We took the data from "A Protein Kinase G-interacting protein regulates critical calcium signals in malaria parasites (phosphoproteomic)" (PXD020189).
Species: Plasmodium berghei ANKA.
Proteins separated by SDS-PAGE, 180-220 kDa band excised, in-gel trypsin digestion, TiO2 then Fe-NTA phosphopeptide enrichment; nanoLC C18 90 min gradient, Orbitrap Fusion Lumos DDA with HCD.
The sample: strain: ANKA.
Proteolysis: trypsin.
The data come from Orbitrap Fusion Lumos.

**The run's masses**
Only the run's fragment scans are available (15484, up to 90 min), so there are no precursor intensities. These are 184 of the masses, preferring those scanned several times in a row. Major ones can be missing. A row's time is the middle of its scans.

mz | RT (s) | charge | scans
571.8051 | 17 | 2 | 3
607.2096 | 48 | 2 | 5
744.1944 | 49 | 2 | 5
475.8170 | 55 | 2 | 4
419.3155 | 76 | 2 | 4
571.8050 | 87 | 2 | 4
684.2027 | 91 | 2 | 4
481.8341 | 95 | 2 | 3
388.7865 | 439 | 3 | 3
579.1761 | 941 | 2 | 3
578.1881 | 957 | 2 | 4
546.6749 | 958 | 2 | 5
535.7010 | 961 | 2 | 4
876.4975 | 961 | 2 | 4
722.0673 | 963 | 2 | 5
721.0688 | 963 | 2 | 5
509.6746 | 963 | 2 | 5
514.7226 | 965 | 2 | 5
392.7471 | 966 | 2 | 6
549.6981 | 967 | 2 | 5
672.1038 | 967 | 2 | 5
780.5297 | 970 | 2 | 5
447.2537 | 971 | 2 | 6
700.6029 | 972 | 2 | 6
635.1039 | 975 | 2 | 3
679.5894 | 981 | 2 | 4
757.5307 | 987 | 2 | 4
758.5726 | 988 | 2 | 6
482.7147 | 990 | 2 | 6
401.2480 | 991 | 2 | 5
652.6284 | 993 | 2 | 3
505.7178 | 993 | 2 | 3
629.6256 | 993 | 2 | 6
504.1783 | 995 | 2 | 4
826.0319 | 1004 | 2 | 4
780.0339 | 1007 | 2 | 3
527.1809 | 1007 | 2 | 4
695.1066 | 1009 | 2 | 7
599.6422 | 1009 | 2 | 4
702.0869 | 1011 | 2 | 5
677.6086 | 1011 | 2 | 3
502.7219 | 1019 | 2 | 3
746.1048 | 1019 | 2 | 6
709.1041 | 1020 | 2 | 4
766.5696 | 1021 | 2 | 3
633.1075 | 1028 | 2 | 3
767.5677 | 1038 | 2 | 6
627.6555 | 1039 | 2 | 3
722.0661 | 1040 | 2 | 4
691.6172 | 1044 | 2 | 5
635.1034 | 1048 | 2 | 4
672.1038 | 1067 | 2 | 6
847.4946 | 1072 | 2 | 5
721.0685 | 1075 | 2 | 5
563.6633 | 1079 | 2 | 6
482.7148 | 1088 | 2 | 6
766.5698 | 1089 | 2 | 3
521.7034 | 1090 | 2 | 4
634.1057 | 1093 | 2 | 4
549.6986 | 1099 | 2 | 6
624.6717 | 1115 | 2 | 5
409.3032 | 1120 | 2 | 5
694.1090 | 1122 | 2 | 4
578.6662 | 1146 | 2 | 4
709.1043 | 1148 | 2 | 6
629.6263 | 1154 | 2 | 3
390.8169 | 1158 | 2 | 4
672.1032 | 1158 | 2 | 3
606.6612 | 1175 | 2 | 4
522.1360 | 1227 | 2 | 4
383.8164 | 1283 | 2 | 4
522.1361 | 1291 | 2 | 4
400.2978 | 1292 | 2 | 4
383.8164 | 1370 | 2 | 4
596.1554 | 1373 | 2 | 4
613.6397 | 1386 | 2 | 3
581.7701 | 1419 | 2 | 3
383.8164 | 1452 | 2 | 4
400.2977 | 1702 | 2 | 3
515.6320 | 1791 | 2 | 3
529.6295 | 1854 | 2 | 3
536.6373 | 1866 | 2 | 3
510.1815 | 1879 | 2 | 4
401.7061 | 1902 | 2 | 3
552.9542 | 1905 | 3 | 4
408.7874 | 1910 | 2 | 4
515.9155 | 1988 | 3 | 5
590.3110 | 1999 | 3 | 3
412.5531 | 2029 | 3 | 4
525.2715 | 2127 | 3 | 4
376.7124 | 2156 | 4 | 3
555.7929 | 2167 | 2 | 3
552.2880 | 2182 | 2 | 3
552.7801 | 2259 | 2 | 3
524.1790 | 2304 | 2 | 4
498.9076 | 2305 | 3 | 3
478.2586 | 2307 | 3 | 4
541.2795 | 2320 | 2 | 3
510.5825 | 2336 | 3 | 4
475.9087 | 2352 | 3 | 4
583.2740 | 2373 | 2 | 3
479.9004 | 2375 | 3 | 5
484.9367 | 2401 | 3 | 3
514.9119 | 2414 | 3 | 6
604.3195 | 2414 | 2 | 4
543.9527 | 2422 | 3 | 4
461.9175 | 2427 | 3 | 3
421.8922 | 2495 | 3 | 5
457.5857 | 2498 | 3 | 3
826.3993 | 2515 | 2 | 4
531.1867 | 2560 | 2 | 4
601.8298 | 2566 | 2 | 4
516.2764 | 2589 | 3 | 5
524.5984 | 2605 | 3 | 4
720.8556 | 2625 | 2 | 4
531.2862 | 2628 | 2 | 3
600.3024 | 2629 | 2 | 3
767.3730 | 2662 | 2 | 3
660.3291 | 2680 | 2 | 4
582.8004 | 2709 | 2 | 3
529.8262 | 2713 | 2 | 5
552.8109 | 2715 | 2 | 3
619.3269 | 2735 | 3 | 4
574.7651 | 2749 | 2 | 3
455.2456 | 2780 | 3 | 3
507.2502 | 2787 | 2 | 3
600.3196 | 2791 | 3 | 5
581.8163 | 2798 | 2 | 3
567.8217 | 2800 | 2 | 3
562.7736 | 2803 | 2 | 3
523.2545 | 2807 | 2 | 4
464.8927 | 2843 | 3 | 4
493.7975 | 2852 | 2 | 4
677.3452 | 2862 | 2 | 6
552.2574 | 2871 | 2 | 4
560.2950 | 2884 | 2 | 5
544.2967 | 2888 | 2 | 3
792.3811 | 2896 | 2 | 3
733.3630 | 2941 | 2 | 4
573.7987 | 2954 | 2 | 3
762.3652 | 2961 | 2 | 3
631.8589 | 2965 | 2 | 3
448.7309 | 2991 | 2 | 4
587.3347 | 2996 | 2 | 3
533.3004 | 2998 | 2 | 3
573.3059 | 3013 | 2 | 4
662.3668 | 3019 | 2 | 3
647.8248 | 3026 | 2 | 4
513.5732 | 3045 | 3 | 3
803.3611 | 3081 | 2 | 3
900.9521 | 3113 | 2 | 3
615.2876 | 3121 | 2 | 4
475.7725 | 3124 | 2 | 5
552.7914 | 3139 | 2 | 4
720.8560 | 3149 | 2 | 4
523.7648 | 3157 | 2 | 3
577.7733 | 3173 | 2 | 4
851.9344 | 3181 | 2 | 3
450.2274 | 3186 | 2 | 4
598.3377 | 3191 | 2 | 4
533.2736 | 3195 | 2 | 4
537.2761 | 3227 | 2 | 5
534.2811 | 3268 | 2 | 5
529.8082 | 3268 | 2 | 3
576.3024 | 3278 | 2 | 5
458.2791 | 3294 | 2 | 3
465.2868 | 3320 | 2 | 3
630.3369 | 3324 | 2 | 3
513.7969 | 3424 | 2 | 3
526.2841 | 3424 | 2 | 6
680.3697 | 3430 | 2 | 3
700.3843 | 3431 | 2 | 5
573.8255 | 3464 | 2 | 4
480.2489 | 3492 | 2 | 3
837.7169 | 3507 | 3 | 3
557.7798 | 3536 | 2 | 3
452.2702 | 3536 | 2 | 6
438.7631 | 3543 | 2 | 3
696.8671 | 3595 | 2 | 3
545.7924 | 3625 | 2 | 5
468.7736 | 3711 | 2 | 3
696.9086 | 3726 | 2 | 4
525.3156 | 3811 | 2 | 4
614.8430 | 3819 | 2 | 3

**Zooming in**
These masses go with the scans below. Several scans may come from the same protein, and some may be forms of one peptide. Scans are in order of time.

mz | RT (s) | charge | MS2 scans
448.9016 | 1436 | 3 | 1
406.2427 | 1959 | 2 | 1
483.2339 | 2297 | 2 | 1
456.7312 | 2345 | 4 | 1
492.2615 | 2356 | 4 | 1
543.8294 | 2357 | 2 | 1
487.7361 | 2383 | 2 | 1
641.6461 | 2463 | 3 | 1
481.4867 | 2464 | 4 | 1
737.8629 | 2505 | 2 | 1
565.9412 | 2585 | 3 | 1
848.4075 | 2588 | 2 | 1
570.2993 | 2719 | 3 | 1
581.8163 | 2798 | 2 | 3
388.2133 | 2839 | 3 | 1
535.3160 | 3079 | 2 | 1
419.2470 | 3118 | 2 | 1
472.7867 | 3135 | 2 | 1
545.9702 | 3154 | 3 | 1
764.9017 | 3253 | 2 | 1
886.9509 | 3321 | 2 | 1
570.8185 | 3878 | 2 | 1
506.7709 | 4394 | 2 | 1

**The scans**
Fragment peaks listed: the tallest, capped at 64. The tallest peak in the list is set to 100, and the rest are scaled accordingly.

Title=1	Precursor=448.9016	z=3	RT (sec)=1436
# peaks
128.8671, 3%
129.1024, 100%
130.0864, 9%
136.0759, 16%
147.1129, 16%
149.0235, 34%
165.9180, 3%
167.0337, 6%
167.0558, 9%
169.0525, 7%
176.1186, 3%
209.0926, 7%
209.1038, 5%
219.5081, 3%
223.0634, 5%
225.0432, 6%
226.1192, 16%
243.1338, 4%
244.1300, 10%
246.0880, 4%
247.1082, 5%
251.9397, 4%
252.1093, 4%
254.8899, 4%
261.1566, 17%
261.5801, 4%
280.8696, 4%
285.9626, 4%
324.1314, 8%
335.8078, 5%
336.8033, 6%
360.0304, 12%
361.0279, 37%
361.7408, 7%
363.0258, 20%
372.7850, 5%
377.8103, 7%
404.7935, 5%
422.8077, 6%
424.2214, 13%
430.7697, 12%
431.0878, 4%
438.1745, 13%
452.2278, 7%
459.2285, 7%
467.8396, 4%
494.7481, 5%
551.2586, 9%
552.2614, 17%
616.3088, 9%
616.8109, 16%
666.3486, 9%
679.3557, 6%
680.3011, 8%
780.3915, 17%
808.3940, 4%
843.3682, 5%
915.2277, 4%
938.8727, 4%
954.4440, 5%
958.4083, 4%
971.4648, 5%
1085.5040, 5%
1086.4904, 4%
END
Fragment matches:
129.1024  y1-18
130.0864  y1-17
136.0759  immonium Y
147.1129  y1
244.1300  y2-17
261.1566  y2
324.1314  int DAH
424.2214  y3
438.1745  int DAHN
452.2278  int KDAH
459.2285  y7^2
494.7481  y8^2
552.2614  y9^2
616.3088  y10^2
666.3486  y5
679.3557  b6
780.3915  y6
971.4648  y8-17
1085.5040  y9-18
1086.4904  y9-17
Match: IKDAHNIEYNK
Confidence in the match: 99%
Other contenders: none
Source protein: Structural maintenance of chromosomes protein (PBANKA_1108700, A0A509ALR5)

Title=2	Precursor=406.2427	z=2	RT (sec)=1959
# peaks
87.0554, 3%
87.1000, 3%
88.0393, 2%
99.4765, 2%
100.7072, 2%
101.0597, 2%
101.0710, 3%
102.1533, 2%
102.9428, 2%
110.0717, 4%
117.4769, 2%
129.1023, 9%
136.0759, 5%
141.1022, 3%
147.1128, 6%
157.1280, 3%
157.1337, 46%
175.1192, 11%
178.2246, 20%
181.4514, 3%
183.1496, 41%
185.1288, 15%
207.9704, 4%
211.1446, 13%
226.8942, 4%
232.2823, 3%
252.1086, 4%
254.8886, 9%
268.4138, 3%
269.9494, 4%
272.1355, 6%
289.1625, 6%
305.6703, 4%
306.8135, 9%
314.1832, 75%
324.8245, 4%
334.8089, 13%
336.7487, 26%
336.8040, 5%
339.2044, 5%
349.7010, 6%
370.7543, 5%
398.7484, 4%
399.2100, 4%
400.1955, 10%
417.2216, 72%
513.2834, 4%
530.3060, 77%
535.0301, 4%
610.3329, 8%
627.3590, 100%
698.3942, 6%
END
Fragment matches:
87.0554  immonium N
101.0710  immonium Q
157.1337  a2
175.1192  y1
183.1496  int PL-28
185.1288  b2
211.1446  int PL
272.1355  y2-17
289.1625  y2
305.6703  y5-17^2
314.1832  y5^2
339.2044  int PLQ
349.7010  y6^2
399.2100  y3-18
400.1955  y3-17
417.2216  y3
513.2834  y4-17
530.3060  y4
610.3329  y5-17
627.3590  y5
698.3942  y6
Match: LAPLQNR
Confidence in the match: 99%
Other contenders: none
Source protein: Structural maintenance of chromosomes protein (PBANKA_1108700, A0A509ALR5)

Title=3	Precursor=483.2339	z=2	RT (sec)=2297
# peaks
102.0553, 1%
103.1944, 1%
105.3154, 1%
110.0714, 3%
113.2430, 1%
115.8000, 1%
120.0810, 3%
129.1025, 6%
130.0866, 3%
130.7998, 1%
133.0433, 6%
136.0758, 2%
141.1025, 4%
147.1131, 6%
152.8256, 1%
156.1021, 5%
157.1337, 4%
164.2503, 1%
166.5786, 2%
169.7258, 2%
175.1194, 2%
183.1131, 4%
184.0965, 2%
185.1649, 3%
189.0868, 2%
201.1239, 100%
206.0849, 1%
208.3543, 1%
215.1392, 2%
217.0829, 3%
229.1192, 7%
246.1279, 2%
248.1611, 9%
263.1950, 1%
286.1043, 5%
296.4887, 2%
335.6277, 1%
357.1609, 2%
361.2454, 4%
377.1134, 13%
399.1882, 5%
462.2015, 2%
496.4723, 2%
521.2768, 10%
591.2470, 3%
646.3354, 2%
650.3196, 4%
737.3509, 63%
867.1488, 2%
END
Fragment matches:
102.0553  immonium E
129.1025  y1-18
130.0866  y1-17
133.0433  immonium C(cam)
147.1131  y1
189.0868  int SE-28
201.1239  a2
215.1392  int IT
217.0829  int SE
229.1192  b2
248.1611  y2
361.2454  y3
377.1134  int SEC[+57.0215]
521.2768  y4
650.3196  y5
737.3509  y6
Match: DISEC[+57.0215]ITK
Confidence in the match: 99%
Other contenders: none
Source protein: Structural maintenance of chromosomes protein (PBANKA_1108700, A0A509ALR5)

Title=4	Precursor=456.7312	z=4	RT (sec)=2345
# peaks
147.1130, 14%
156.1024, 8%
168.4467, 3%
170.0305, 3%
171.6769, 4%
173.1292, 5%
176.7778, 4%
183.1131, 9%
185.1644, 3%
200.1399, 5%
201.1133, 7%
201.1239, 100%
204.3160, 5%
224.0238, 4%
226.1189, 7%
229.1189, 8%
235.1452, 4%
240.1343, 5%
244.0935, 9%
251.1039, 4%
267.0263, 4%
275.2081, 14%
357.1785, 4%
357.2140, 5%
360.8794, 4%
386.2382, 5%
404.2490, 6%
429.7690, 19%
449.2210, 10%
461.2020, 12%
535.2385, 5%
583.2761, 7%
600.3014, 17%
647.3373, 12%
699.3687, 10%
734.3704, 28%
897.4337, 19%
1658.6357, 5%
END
Fragment matches:
147.1130  y1
201.1239  a2
229.1189  b2
244.0935  int NE
251.1039  int YS
275.2081  y2
357.1785  int INE
357.2140  int IDK
386.2382  y3-18
404.2490  y3
449.2210  y7^2
647.3373  y5
699.3687  b6
734.3704  y6
897.4337  y7
Match: DIDKINEVYSNEEKK
Confidence in the match: 99%
Other contenders: none
Source protein: Structural maintenance of chromosomes protein (PBANKA_1108700, A0A509ALR5)

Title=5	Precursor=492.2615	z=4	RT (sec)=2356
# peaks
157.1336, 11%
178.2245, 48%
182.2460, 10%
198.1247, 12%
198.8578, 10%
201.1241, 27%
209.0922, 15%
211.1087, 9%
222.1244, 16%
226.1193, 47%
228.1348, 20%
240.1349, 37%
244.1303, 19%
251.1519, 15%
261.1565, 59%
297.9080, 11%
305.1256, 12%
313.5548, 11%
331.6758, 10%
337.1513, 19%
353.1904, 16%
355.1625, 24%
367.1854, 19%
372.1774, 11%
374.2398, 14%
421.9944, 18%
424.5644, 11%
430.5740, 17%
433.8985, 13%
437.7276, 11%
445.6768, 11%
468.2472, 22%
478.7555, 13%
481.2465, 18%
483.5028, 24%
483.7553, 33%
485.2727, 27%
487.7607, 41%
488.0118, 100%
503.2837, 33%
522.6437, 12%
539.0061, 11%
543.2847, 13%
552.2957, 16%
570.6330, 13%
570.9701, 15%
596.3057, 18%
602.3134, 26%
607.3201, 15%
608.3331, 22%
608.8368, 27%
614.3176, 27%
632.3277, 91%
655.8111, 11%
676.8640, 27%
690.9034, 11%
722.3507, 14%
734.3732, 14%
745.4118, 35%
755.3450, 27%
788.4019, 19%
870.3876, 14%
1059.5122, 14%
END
Fragment matches:
228.1348  int IN
240.1349  b2-18
244.1303  y2-17
251.1519  int HL
261.1565  y2
355.1625  b3-18
367.1854  b6-18^2
372.1774  int IEE
374.2398  y3
468.2472  b4-18
481.2465  b8-18^2
485.2727  y4-18
487.7607  prec-18^4
488.0118  prec-17^4
503.2837  y4
543.2847  y9-17^2
596.3057  b5-18
602.3134  b10-18^2
608.3331  y10^2
608.8368  y10^2 M+1
614.3176  b5
632.3277  y5
676.8640  y11^2
745.4118  y6
Match: EKDLQHLDNKIEEINK
Confidence in the match: 99%
Other contenders: none
Source protein: Structural maintenance of chromosomes protein (PBANKA_1108700, A0A509ALR5)

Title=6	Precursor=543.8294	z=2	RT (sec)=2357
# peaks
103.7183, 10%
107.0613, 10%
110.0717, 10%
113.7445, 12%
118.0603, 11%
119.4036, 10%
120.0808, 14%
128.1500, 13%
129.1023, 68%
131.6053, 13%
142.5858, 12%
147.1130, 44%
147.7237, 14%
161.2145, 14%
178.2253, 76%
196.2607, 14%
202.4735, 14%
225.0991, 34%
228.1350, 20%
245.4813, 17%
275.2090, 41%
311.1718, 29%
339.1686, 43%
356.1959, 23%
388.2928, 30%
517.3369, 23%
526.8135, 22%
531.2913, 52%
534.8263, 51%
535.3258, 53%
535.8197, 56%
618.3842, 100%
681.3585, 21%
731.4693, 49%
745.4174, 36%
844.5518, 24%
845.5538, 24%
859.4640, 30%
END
Fragment matches:
129.1023  y1-18
147.1130  y1
225.0991  b2-18
228.1350  int NI
275.2090  y2
339.1686  b3-17
356.1959  b3
388.2928  y3
517.3369  y4
534.8263  prec-18^2
535.3258  prec-18^2 M+1
618.3842  y5
681.3585  b6-18
731.4693  y6
844.5518  y7
845.5538  y7 M+1
Match: QNIITEIKK
Confidence in the match: 99%
Other contenders: none
Source protein: Structural maintenance of chromosomes protein (PBANKA_1108700, A0A509ALR5)

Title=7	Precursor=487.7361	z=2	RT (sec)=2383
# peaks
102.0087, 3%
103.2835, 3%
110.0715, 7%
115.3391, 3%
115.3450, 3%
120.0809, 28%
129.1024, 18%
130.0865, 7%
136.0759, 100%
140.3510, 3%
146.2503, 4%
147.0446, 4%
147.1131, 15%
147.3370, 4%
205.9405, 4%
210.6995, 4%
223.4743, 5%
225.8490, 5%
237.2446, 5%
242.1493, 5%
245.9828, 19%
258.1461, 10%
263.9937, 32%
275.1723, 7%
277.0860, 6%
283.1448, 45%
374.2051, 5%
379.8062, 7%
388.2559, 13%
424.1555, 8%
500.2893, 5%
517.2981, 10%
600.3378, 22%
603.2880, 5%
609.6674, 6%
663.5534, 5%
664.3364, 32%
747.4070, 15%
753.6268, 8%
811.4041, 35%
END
Fragment matches:
120.0809  immonium F
129.1024  y1-18
130.0865  y1-17
136.0759  immonium Y
147.1131  y1
242.1493  int LQ
258.1461  y2-17
275.1723  y2
277.0860  int M[+15.9949]E
283.1448  a2
388.2559  y3
424.1555  int FM[+15.9949]E
517.2981  y4
600.3378  y5-64
664.3364  y5
747.4070  y6-64
811.4041  y6
Match: YFM[+15.9949]ELQK
Confidence in the match: 99%
Other contenders: none
Source protein: Structural maintenance of chromosomes protein (PBANKA_1108700, A0A509ALR5)

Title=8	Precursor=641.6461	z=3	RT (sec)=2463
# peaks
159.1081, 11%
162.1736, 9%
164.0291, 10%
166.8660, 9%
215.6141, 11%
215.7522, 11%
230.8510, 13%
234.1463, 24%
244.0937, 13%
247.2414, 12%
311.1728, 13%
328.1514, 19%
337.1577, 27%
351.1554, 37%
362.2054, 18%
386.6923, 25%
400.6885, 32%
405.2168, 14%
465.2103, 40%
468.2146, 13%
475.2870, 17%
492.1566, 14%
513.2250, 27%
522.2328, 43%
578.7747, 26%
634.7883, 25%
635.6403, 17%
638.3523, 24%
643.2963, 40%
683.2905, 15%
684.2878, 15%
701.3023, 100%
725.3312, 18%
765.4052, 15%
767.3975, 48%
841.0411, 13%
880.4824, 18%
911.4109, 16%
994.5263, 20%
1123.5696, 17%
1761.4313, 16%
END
Fragment matches:
234.1463  y2
244.0937  int EN
351.1554  b5^2
362.2054  y3
400.6885  b6^2
405.2168  int YIQ
465.2103  b7^2
475.2870  y4
513.2250  b8-18^2
522.2328  b8^2
578.7747  b9^2
634.7883  b10-17^2
635.6403  prec-18^3
638.3523  y5
643.2963  b10^2
683.2905  b5-18
701.3023  b5
767.3975  y6
880.4824  y7
911.4109  b7-18
994.5263  y8
1123.5696  y9
Match: EYRDHVENLEYIQSK
Confidence in the match: 99%
Other contenders: none
Source protein: Structural maintenance of chromosomes protein (PBANKA_1108700, A0A509ALR5)

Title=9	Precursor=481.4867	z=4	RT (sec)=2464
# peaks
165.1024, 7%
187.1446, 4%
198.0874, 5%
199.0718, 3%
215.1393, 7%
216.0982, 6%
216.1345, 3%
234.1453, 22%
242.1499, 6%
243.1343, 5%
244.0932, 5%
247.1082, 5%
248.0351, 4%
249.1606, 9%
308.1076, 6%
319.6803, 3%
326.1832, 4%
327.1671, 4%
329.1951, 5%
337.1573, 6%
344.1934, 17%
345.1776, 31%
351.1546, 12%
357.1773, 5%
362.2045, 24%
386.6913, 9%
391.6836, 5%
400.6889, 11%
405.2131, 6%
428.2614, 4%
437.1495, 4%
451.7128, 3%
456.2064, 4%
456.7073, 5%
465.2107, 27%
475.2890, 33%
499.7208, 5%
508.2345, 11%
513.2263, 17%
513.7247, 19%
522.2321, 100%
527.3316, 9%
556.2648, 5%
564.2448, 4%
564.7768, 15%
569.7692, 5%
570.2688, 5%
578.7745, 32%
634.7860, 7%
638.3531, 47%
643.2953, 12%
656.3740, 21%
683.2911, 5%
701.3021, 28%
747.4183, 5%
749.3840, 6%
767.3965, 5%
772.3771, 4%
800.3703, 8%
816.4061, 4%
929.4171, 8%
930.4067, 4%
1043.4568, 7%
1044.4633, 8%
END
The same neutral mass as scan 8, at another charge and at about the same time. Recurring here: that scan's b8^2, b9^2, b10^2, y2, y3, y4, y5 and y6.
Fragment matches:
198.0874  int QS-18
215.1393  int LE-28
216.0982  int QS
216.1345  y2-18
234.1453  y2
242.1499  int IQ
243.1343  int LE
244.0932  int EN
319.6803  y5^2
344.1934  y3-18
345.1776  y3-17
351.1546  b5^2
357.1773  int ENL
362.2045  y3
391.6836  b6-18^2
400.6889  b6^2
405.2131  int YIQ
456.2064  b7-18^2
465.2107  b7^2
475.2890  y4
513.2263  b8-18^2
513.7247  b8-18^2 M+1
522.2321  b8^2
564.2448  b4
569.7692  b9-18^2
570.2688  b9-18^2 M+1
578.7745  b9^2
634.7860  b10-17^2
638.3531  y5
643.2953  b10^2
683.2911  b5-18
701.3021  b5
749.3840  y6-18
767.3965  y6
772.3771  a6
800.3703  b6
929.4171  b7
1043.4568  b8
1044.4633  b8 M+1
Match: EYRDHVENLEYIQSK
Confidence in the match: 99%
Other contenders: none
Source protein: Structural maintenance of chromosomes protein (PBANKA_1108700, A0A509ALR5)

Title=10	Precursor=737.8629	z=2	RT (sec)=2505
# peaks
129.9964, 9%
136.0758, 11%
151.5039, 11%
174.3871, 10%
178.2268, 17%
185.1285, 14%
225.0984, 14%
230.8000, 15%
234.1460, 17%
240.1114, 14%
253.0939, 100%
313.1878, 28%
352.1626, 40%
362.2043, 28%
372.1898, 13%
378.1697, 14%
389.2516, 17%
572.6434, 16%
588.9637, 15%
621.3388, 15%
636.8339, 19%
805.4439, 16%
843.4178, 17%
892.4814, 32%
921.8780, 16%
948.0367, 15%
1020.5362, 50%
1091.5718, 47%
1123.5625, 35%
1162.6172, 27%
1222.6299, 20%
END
Compared with scan 8, this peptide measures about 448.21 Da lighter. Recurring here: that scan's y2, y3 and y9. Moved by the same mass: scan 8's b5 to 253.0939 (b2 here).
Fragment matches:
136.0758  immonium Y
225.0984  a2
234.1460  y2
253.0939  b2
352.1626  b3
362.2043  y3
1123.5625  y9
1222.6299  y10
Match: DHVENLEYIQSK
Confidence in the match: 90%
Other contenders: none
Source protein: Structural maintenance of chromosomes protein (PBANKA_1108700, A0A509ALR5)

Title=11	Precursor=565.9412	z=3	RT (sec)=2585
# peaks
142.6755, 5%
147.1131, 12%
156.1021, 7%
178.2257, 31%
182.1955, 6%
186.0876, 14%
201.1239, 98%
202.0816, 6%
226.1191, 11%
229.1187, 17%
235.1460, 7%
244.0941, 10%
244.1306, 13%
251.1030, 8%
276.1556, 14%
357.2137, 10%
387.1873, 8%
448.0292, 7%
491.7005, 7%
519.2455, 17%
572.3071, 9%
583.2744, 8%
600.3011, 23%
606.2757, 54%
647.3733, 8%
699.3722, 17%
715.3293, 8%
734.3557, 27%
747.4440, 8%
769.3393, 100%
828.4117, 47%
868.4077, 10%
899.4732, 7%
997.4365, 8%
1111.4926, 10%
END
Compared with scan 4, the neutral mass is about 128.09 Da lighter. Shared peaks include scan 4's b2, b6 and y1. Moved by the same mass: that scan's y3 to 276.1556 (y2 here), y5 to 519.2455 (y4 here), y6 to 606.2757 (y5 here), y7 to 769.3393 (y6 here).
Fragment matches:
147.1131  y1
201.1239  a2
202.0816  int SN
229.1187  b2
244.0941  int NE
244.1306  int DK
251.1030  int YS
276.1556  y2
357.2137  int IDK
387.1873  y3-18
519.2455  y4
606.2757  y5
699.3722  b6
734.3557  y12^2
769.3393  y6
828.4117  b7
868.4077  y7
1111.4926  y9
Match: DIDKINEVYSNEEK
Confidence in the match: 99%
Other contenders: none
Source protein: Structural maintenance of chromosomes protein (PBANKA_1108700, A0A509ALR5)

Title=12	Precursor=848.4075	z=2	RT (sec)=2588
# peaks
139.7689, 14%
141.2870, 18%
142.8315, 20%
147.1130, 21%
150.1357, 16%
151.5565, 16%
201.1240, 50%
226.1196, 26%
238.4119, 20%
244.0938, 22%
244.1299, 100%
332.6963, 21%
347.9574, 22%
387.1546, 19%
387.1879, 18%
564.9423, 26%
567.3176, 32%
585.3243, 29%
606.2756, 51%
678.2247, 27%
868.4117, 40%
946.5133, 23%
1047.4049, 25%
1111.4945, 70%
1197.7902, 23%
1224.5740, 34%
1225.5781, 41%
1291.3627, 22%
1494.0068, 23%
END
The same neutral mass as scan 11, in a different charge state and at about the same time. Recurring here: scan 11's y1, y5, y7 and y9.
Fragment matches:
147.1130  y1
201.1240  a2
387.1879  y3-18
567.3176  b5-18
585.3243  b5
606.2756  y5
868.4117  y7
1111.4945  y9
1224.5740  y10
1225.5781  y10 M+1
Match: DIDKINEVYSNEEK
Confidence in the match: 90%
Other contenders: none
Source protein: Structural maintenance of chromosomes protein (PBANKA_1108700, A0A509ALR5)

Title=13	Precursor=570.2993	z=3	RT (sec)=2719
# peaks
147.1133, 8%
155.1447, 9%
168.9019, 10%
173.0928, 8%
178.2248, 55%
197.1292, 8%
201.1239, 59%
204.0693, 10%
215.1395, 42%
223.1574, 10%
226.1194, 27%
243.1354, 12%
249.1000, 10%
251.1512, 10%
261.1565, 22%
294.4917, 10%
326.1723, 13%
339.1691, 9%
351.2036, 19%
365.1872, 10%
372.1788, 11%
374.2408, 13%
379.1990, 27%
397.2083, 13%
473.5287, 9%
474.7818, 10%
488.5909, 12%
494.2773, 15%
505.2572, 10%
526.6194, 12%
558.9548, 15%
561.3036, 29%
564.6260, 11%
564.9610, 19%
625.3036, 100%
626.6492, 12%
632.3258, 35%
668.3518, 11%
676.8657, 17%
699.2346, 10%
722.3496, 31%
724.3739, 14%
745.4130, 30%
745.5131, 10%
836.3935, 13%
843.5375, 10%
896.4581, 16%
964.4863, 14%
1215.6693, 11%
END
Relative to scan 5, this peptide measures about 257.14 Da lighter. Recurring here: scan 5's y2, y3, y5, y6 and y11^2.
Fragment matches:
147.1133  y1
201.1239  a2
261.1565  y2
339.1691  b3-18
372.1788  int IEE
374.2408  y3
494.2773  y8^2
564.6260  prec-17^3
564.9610  prec-17^3 M+1
632.3258  y5
668.3518  y11-17^2
676.8657  y11^2
722.3496  b6
745.4130  y6
836.3935  b7
964.4863  b8
1215.6693  y10
Match: DLQHLDNKIEEINK
Confidence in the match: 99%
Other contenders: none
Source protein: Structural maintenance of chromosomes protein (PBANKA_1108700, A0A509ALR5)
Probably co-isolated: ELTAVPYM[+15.9949]AK, charge 2, m/z 569.79; its peaks: b2 243.1354, y3 365.1872, y5 625.3036, y6 724.3739, y8 896.4581

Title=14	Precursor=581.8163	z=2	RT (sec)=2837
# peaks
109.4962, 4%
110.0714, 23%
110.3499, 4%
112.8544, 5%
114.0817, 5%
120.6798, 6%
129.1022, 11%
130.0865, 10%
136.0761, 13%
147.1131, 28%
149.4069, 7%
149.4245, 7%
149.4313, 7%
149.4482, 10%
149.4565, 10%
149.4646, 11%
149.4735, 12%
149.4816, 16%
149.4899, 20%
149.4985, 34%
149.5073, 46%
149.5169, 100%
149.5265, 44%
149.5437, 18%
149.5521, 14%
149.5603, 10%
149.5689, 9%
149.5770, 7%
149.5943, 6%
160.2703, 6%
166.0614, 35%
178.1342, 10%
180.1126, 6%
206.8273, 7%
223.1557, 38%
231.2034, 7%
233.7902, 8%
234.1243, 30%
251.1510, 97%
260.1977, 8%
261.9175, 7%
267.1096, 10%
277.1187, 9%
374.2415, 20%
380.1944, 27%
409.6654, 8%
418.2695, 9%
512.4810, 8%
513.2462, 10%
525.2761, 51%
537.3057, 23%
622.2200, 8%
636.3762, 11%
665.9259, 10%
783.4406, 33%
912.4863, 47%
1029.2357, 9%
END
Fragment matches:
110.0714  immonium H
129.1022  y1-18
130.0865  y1-17
136.0761  immonium Y
147.1131  y1
223.1557  a2
251.1510  b2
260.1977  y2
267.1096  int HE
277.1187  int EF
374.2415  y3
380.1944  b3
513.2462  int HEFV
525.2761  y8^2
537.3057  y4
636.3762  y5
783.4406  y6
912.4863  y7
Match: LHEFVYNLK
Confidence in the match: 99%
Other contenders: none
Source protein: Structural maintenance of chromosomes protein (PBANKA_1108700, A0A509ALR5)

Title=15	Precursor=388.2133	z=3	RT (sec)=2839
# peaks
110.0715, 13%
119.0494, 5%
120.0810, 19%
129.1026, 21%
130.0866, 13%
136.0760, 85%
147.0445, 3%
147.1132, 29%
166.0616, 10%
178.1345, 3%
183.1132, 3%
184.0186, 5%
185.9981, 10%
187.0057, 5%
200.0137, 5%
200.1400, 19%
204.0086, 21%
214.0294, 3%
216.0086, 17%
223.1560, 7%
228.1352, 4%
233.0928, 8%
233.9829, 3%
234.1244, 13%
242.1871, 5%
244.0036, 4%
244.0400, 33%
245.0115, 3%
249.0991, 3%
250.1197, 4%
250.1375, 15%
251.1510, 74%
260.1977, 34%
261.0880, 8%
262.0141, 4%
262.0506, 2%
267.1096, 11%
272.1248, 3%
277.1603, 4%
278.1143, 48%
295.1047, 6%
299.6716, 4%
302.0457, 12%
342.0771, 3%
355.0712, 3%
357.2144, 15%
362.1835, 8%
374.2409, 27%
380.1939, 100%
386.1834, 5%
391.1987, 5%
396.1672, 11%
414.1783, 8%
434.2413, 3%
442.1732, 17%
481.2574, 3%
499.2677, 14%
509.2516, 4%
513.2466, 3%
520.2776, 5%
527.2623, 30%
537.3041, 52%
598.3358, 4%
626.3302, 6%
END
The same neutral mass as scan 14, at another charge and at about the same time. The peaks in common include scan 14's b2, b3, y1, y2, y3 and y4.
Fragment matches:
110.0715  immonium H
120.0810  immonium F
129.1026  y1-18
130.0866  y1-17
136.0760  immonium Y
147.1132  y1
200.1400  int NL-28
223.1560  a2
228.1352  int NL
242.1871  y2-18
249.0991  int HE-18
250.1197  int YN-28
251.1510  b2
260.1977  y2
267.1096  int HE
278.1143  int YN
357.2144  y3-17
362.1835  b3-18
374.2409  y3
380.1939  b3
391.1987  int YNL
396.1672  int HEF-18
414.1783  int HEF
499.2677  a4
509.2516  b4-18
513.2466  int HEFV
520.2776  y4-17
527.2623  b4
537.3041  y4
598.3358  a5
626.3302  b5
Match: LHEFVYNLK
Confidence in the match: 99%
Other contenders: none
Source protein: Structural maintenance of chromosomes protein (PBANKA_1108700, A0A509ALR5)

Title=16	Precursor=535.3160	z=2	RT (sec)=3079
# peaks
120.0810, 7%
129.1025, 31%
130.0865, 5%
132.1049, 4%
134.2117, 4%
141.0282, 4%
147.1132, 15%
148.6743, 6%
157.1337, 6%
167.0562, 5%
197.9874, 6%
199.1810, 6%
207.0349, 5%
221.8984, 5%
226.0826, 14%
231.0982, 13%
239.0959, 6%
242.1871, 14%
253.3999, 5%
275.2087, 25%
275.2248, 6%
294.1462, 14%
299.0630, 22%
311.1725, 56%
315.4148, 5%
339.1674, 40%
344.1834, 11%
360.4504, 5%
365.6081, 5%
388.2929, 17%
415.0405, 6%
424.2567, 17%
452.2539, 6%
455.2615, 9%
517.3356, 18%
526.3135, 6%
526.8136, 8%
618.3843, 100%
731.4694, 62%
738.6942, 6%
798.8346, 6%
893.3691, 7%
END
Relative to scan 6, this peptide measures about 17.03 Da lighter. Recurring here: scan 6's y1, y2, y3, y4, y5 and y6. Moved by the same mass: scan 6's b3 to 339.1674.
Fragment matches:
129.1025  y1-18
130.0865  y1-17
147.1132  y1
226.0826  b2
231.0982  int TE
242.1871  int IK
275.2087  y2
311.1725  a3
339.1674  b3
344.1834  int ITE
388.2929  y3
424.2567  a4
452.2539  b4
517.3356  y4
526.3135  prec-18^2
526.8136  prec-18^2 M+1
618.3843  y5
731.4694  y6
Match: [-17.0265]-QNIITEIKK
Confidence in the match: 99%
Other contenders: none
Source protein: Structural maintenance of chromosomes protein (PBANKA_1108700, A0A509ALR5)

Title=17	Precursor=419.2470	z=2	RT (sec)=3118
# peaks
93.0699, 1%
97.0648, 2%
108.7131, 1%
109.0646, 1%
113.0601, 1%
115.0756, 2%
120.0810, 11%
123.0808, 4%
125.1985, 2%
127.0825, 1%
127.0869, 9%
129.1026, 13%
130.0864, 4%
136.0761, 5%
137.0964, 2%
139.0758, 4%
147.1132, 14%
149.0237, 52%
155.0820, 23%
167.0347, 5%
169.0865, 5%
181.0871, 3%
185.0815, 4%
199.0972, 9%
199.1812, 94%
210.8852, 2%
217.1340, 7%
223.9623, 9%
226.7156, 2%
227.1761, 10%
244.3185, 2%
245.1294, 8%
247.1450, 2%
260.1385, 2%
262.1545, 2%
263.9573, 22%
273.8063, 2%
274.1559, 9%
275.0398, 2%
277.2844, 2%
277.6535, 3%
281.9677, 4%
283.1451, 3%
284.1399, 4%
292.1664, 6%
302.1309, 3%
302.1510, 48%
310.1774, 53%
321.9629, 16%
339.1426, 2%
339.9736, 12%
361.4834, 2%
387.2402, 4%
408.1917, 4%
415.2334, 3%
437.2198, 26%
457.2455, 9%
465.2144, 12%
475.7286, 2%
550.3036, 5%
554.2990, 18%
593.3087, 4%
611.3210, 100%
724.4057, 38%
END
Fragment matches:
120.0810  immonium F
127.0869  int GP-28
129.1026  y1-18
130.0864  y1-17
136.0761  immonium Y
147.1132  y1
155.0820  int GP
199.1812  a2
217.1340  int PF-28
227.1761  b2
245.1294  int PF
277.6535  y4^2
292.1664  y2-18
302.1510  int GPF
310.1774  y2
408.1917  int PFY
415.2334  int IGPF
457.2455  y3
465.2144  int GPFY
554.2990  y4
611.3210  y5
724.4057  y6
Match: IIGPFYK
Confidence in the match: 99%
Other contenders: none
Source protein: Structural maintenance of chromosomes protein (PBANKA_1108700, A0A509ALR5)

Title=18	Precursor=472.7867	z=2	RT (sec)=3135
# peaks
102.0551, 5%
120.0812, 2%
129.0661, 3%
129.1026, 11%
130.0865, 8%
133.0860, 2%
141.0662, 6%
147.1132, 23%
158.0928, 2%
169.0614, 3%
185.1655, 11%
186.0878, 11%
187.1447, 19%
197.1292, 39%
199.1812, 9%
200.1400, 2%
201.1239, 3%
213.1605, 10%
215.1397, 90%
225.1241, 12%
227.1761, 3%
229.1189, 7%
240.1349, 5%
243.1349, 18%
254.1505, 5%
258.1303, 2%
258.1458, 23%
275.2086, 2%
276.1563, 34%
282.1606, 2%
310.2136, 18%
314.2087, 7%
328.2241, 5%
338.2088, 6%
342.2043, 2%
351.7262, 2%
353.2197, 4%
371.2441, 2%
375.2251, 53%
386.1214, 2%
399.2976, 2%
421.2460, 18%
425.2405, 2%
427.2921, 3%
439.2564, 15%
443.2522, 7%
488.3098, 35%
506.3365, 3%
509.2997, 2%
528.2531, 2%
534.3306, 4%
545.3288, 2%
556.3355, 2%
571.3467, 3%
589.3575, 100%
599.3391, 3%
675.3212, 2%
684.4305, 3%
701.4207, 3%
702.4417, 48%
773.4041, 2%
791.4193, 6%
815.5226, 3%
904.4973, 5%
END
Fragment matches:
102.0551  a1
129.1026  y1-18
130.0865  y1-17
147.1132  y1
185.1655  int IV-28
199.1812  int LI-28
201.1239  int VE-28
213.1605  int IV
215.1397  a2
225.1241  b2-18
227.1761  int LI
229.1189  int VE
243.1349  b2
258.1458  y2-18
276.1563  y2
314.2087  int TIV
328.2241  a3
338.2088  b3-18
342.2043  int IVE
351.7262  y6^2
375.2251  y3
427.2921  int ITIV
439.2564  b4-18
443.2522  int TIVE
488.3098  y4
571.3467  y5-18
589.3575  y5
684.4305  y6-18
702.4417  y6
815.5226  y7
Match: ELITIVEK
Confidence in the match: 99%
Other contenders: none
Source protein: Structural maintenance of chromosomes protein (PBANKA_1108700, A0A509ALR5)

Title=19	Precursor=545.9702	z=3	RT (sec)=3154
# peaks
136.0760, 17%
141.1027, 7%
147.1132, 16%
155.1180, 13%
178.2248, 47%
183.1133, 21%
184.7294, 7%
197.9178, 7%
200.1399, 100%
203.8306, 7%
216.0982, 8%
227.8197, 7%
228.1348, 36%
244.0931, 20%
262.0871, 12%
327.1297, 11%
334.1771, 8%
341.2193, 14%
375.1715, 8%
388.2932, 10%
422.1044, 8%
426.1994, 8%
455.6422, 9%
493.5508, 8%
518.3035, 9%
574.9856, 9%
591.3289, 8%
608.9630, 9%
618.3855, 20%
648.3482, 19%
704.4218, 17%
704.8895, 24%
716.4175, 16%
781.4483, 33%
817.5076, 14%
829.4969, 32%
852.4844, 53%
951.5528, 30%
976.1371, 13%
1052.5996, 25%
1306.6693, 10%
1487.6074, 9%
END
Fragment matches:
136.0760  immonium Y
147.1132  y1
200.1399  a2
216.0982  int NE-28
228.1348  b2
244.0931  int NE
334.1771  int VAY
341.2193  b3
388.2932  y3
591.3289  y10^2
618.3855  y5
648.3482  y11^2
704.8895  y12^2
781.4483  y6
852.4844  y7
951.5528  y8
1052.5996  y9
Match: NLINETVAYETIKK
Confidence in the match: 99%
Other contenders: none
Source protein: Structural maintenance of chromosomes protein (PBANKA_1108700, A0A509ALR5)

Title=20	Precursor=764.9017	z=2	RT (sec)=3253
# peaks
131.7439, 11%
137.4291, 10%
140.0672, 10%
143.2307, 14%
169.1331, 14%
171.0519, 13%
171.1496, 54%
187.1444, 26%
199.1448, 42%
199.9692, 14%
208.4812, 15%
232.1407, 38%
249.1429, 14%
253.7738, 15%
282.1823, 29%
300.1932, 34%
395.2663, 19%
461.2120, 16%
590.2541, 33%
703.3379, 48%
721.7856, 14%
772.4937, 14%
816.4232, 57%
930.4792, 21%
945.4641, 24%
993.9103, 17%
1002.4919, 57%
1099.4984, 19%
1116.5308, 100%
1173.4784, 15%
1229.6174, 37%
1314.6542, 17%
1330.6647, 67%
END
Fragment matches:
171.1496  a2
199.1448  b2
232.1407  y2
282.1823  b3-18
300.1932  b3
395.2663  b4-18
461.2120  y4
590.2541  y5
703.3379  y6
816.4232  y7
945.4641  y8
1002.4919  y9
1099.4984  y10-17
1116.5308  y10
1229.6174  y11
1330.6647  y12
Match: VVTLNGELIENDGR
Confidence in the match: 99%
Other contenders: none
Source protein: Structural maintenance of chromosomes protein (PBANKA_1108700, A0A509ALR5)

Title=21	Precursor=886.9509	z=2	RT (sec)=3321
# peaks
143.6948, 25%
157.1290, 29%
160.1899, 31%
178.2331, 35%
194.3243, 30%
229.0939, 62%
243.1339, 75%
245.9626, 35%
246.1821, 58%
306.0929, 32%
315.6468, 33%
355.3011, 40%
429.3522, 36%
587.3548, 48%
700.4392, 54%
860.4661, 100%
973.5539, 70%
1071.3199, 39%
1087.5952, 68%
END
Fragment matches:
229.0939  int NN
243.1339  b2
246.1821  y2
587.3548  y5
700.4392  y6
860.4661  y7
973.5539  y8
1087.5952  y9
Match: IENNNTNLC[+57.0215]LNNIVK
Confidence in the match: 99%
Other contenders: none
Source protein: Structural maintenance of chromosomes protein (PBANKA_1108700, A0A509ALR5)

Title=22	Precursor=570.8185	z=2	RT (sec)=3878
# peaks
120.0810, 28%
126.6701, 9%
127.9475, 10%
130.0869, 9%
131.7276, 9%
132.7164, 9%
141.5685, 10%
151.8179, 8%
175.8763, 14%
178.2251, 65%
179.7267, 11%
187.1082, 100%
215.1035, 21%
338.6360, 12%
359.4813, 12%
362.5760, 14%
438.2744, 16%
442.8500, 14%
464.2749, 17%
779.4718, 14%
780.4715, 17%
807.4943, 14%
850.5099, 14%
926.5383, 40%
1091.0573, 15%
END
Fragment matches:
120.0810  immonium F
130.0869  y1-17
187.1082  a2
215.1035  b2
438.2744  y3
779.4718  y6
926.5383  y7
Match: DVFDLLYKK
Confidence in the match: 90%
Other contenders: none
Source protein: Structural maintenance of chromosomes protein (PBANKA_1108700, A0A509ALR5)

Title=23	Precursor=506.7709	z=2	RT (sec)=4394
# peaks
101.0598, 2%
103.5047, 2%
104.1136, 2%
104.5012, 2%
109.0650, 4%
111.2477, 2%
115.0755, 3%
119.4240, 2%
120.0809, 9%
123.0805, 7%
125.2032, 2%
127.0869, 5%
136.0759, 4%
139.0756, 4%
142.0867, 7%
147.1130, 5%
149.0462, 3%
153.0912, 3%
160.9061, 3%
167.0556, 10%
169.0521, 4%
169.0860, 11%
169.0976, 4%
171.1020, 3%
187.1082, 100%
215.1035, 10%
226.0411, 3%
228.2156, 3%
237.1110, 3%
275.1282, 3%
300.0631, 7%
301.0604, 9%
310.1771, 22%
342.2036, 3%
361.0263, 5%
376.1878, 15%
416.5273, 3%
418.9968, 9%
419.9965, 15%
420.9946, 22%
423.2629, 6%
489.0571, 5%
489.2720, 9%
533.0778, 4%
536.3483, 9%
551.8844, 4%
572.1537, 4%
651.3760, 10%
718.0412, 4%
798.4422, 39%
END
Relative to scan 22, this peptide measures about 128.10 Da lighter. Recurring here: that scan's b2. Shifted by that mass: scan 22's y3 to 310.1771 (y2 here), y6 to 651.3760 (y5 here), y7 to 798.4422 (y6 here).
Fragment matches:
120.0809  immonium F
136.0759  immonium Y
147.1130  y1
187.1082  a2
215.1035  b2
310.1771  y2
342.2036  int DLL
376.1878  int FDL
423.2629  y3
489.2720  int FDLL
536.3483  y4
651.3760  y5
798.4422  y6
Match: DVFDLLYK
Confidence in the match: 99%
Other contenders: none
Source protein: Structural maintenance of chromosomes protein (PBANKA_1108700, A0A509ALR5)

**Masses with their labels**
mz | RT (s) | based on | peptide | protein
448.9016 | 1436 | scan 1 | IKDAHNIEYNK | Structural maintenance of chromosomes protein (A0A509ALR5)
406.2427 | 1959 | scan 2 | LAPLQNR | Structural maintenance of chromosomes protein (A0A509ALR5)
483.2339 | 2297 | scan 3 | DISEC[+57.0215]ITK | Structural maintenance of chromosomes protein (A0A509ALR5)
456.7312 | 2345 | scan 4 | DIDKINEVYSNEEKK | Structural maintenance of chromosomes protein (A0A509ALR5)
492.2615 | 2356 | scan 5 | EKDLQHLDNKIEEINK | Structural maintenance of chromosomes protein (A0A509ALR5)
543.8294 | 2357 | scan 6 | QNIITEIKK | Structural maintenance of chromosomes protein (A0A509ALR5)
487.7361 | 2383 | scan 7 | YFM[+15.9949]ELQK | Structural maintenance of chromosomes protein (A0A509ALR5)
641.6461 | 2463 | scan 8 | EYRDHVENLEYIQSK | Structural maintenance of chromosomes protein (A0A509ALR5)
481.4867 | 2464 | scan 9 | EYRDHVENLEYIQSK | Structural maintenance of chromosomes protein (A0A509ALR5)
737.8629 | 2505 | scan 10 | DHVENLEYIQSK | Structural maintenance of chromosomes protein (A0A509ALR5)
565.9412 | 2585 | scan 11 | DIDKINEVYSNEEK | Structural maintenance of chromosomes protein (A0A509ALR5)
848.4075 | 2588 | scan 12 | DIDKINEVYSNEEK | Structural maintenance of chromosomes protein (A0A509ALR5)
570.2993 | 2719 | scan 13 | DLQHLDNKIEEINK | Structural maintenance of chromosomes protein (A0A509ALR5)
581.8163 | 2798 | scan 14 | LHEFVYNLK | Structural maintenance of chromosomes protein (A0A509ALR5)
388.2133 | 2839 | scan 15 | LHEFVYNLK | Structural maintenance of chromosomes protein (A0A509ALR5)
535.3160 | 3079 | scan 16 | [-17.0265]-QNIITEIKK | Structural maintenance of chromosomes protein (A0A509ALR5)
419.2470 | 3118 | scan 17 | IIGPFYK | Structural maintenance of chromosomes protein (A0A509ALR5)
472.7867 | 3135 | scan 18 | ELITIVEK | Structural maintenance of chromosomes protein (A0A509ALR5)
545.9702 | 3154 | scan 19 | NLINETVAYETIKK | Structural maintenance of chromosomes protein (A0A509ALR5)
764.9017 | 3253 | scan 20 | VVTLNGELIENDGR | Structural maintenance of chromosomes protein (A0A509ALR5)
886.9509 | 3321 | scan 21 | IENNNTNLC[+57.0215]LNNIVK | Structural maintenance of chromosomes protein (A0A509ALR5)
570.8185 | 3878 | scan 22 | DVFDLLYKK | Structural maintenance of chromosomes protein (A0A509ALR5)
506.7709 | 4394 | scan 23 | DVFDLLYK | Structural maintenance of chromosomes protein (A0A509ALR5)

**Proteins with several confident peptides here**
- Scans 1, 2, 3, 4, 5, 6, 7, 8, 9, 10, 11, 12, 13, 14, 15, 16, 17, 18, 19, 20, 21, 22 and 23: 19 peptides of Structural maintenance of chromosomes protein (PBANKA_1108700, A0A509ALR5). These scans cover residues 45-59, 83-89, 226-234, 324-330, 364-374, 420-427, 454-462, 489-510, 517-524, 534-548, 578-607, 618-626 and 760-773 of its 1442 residues.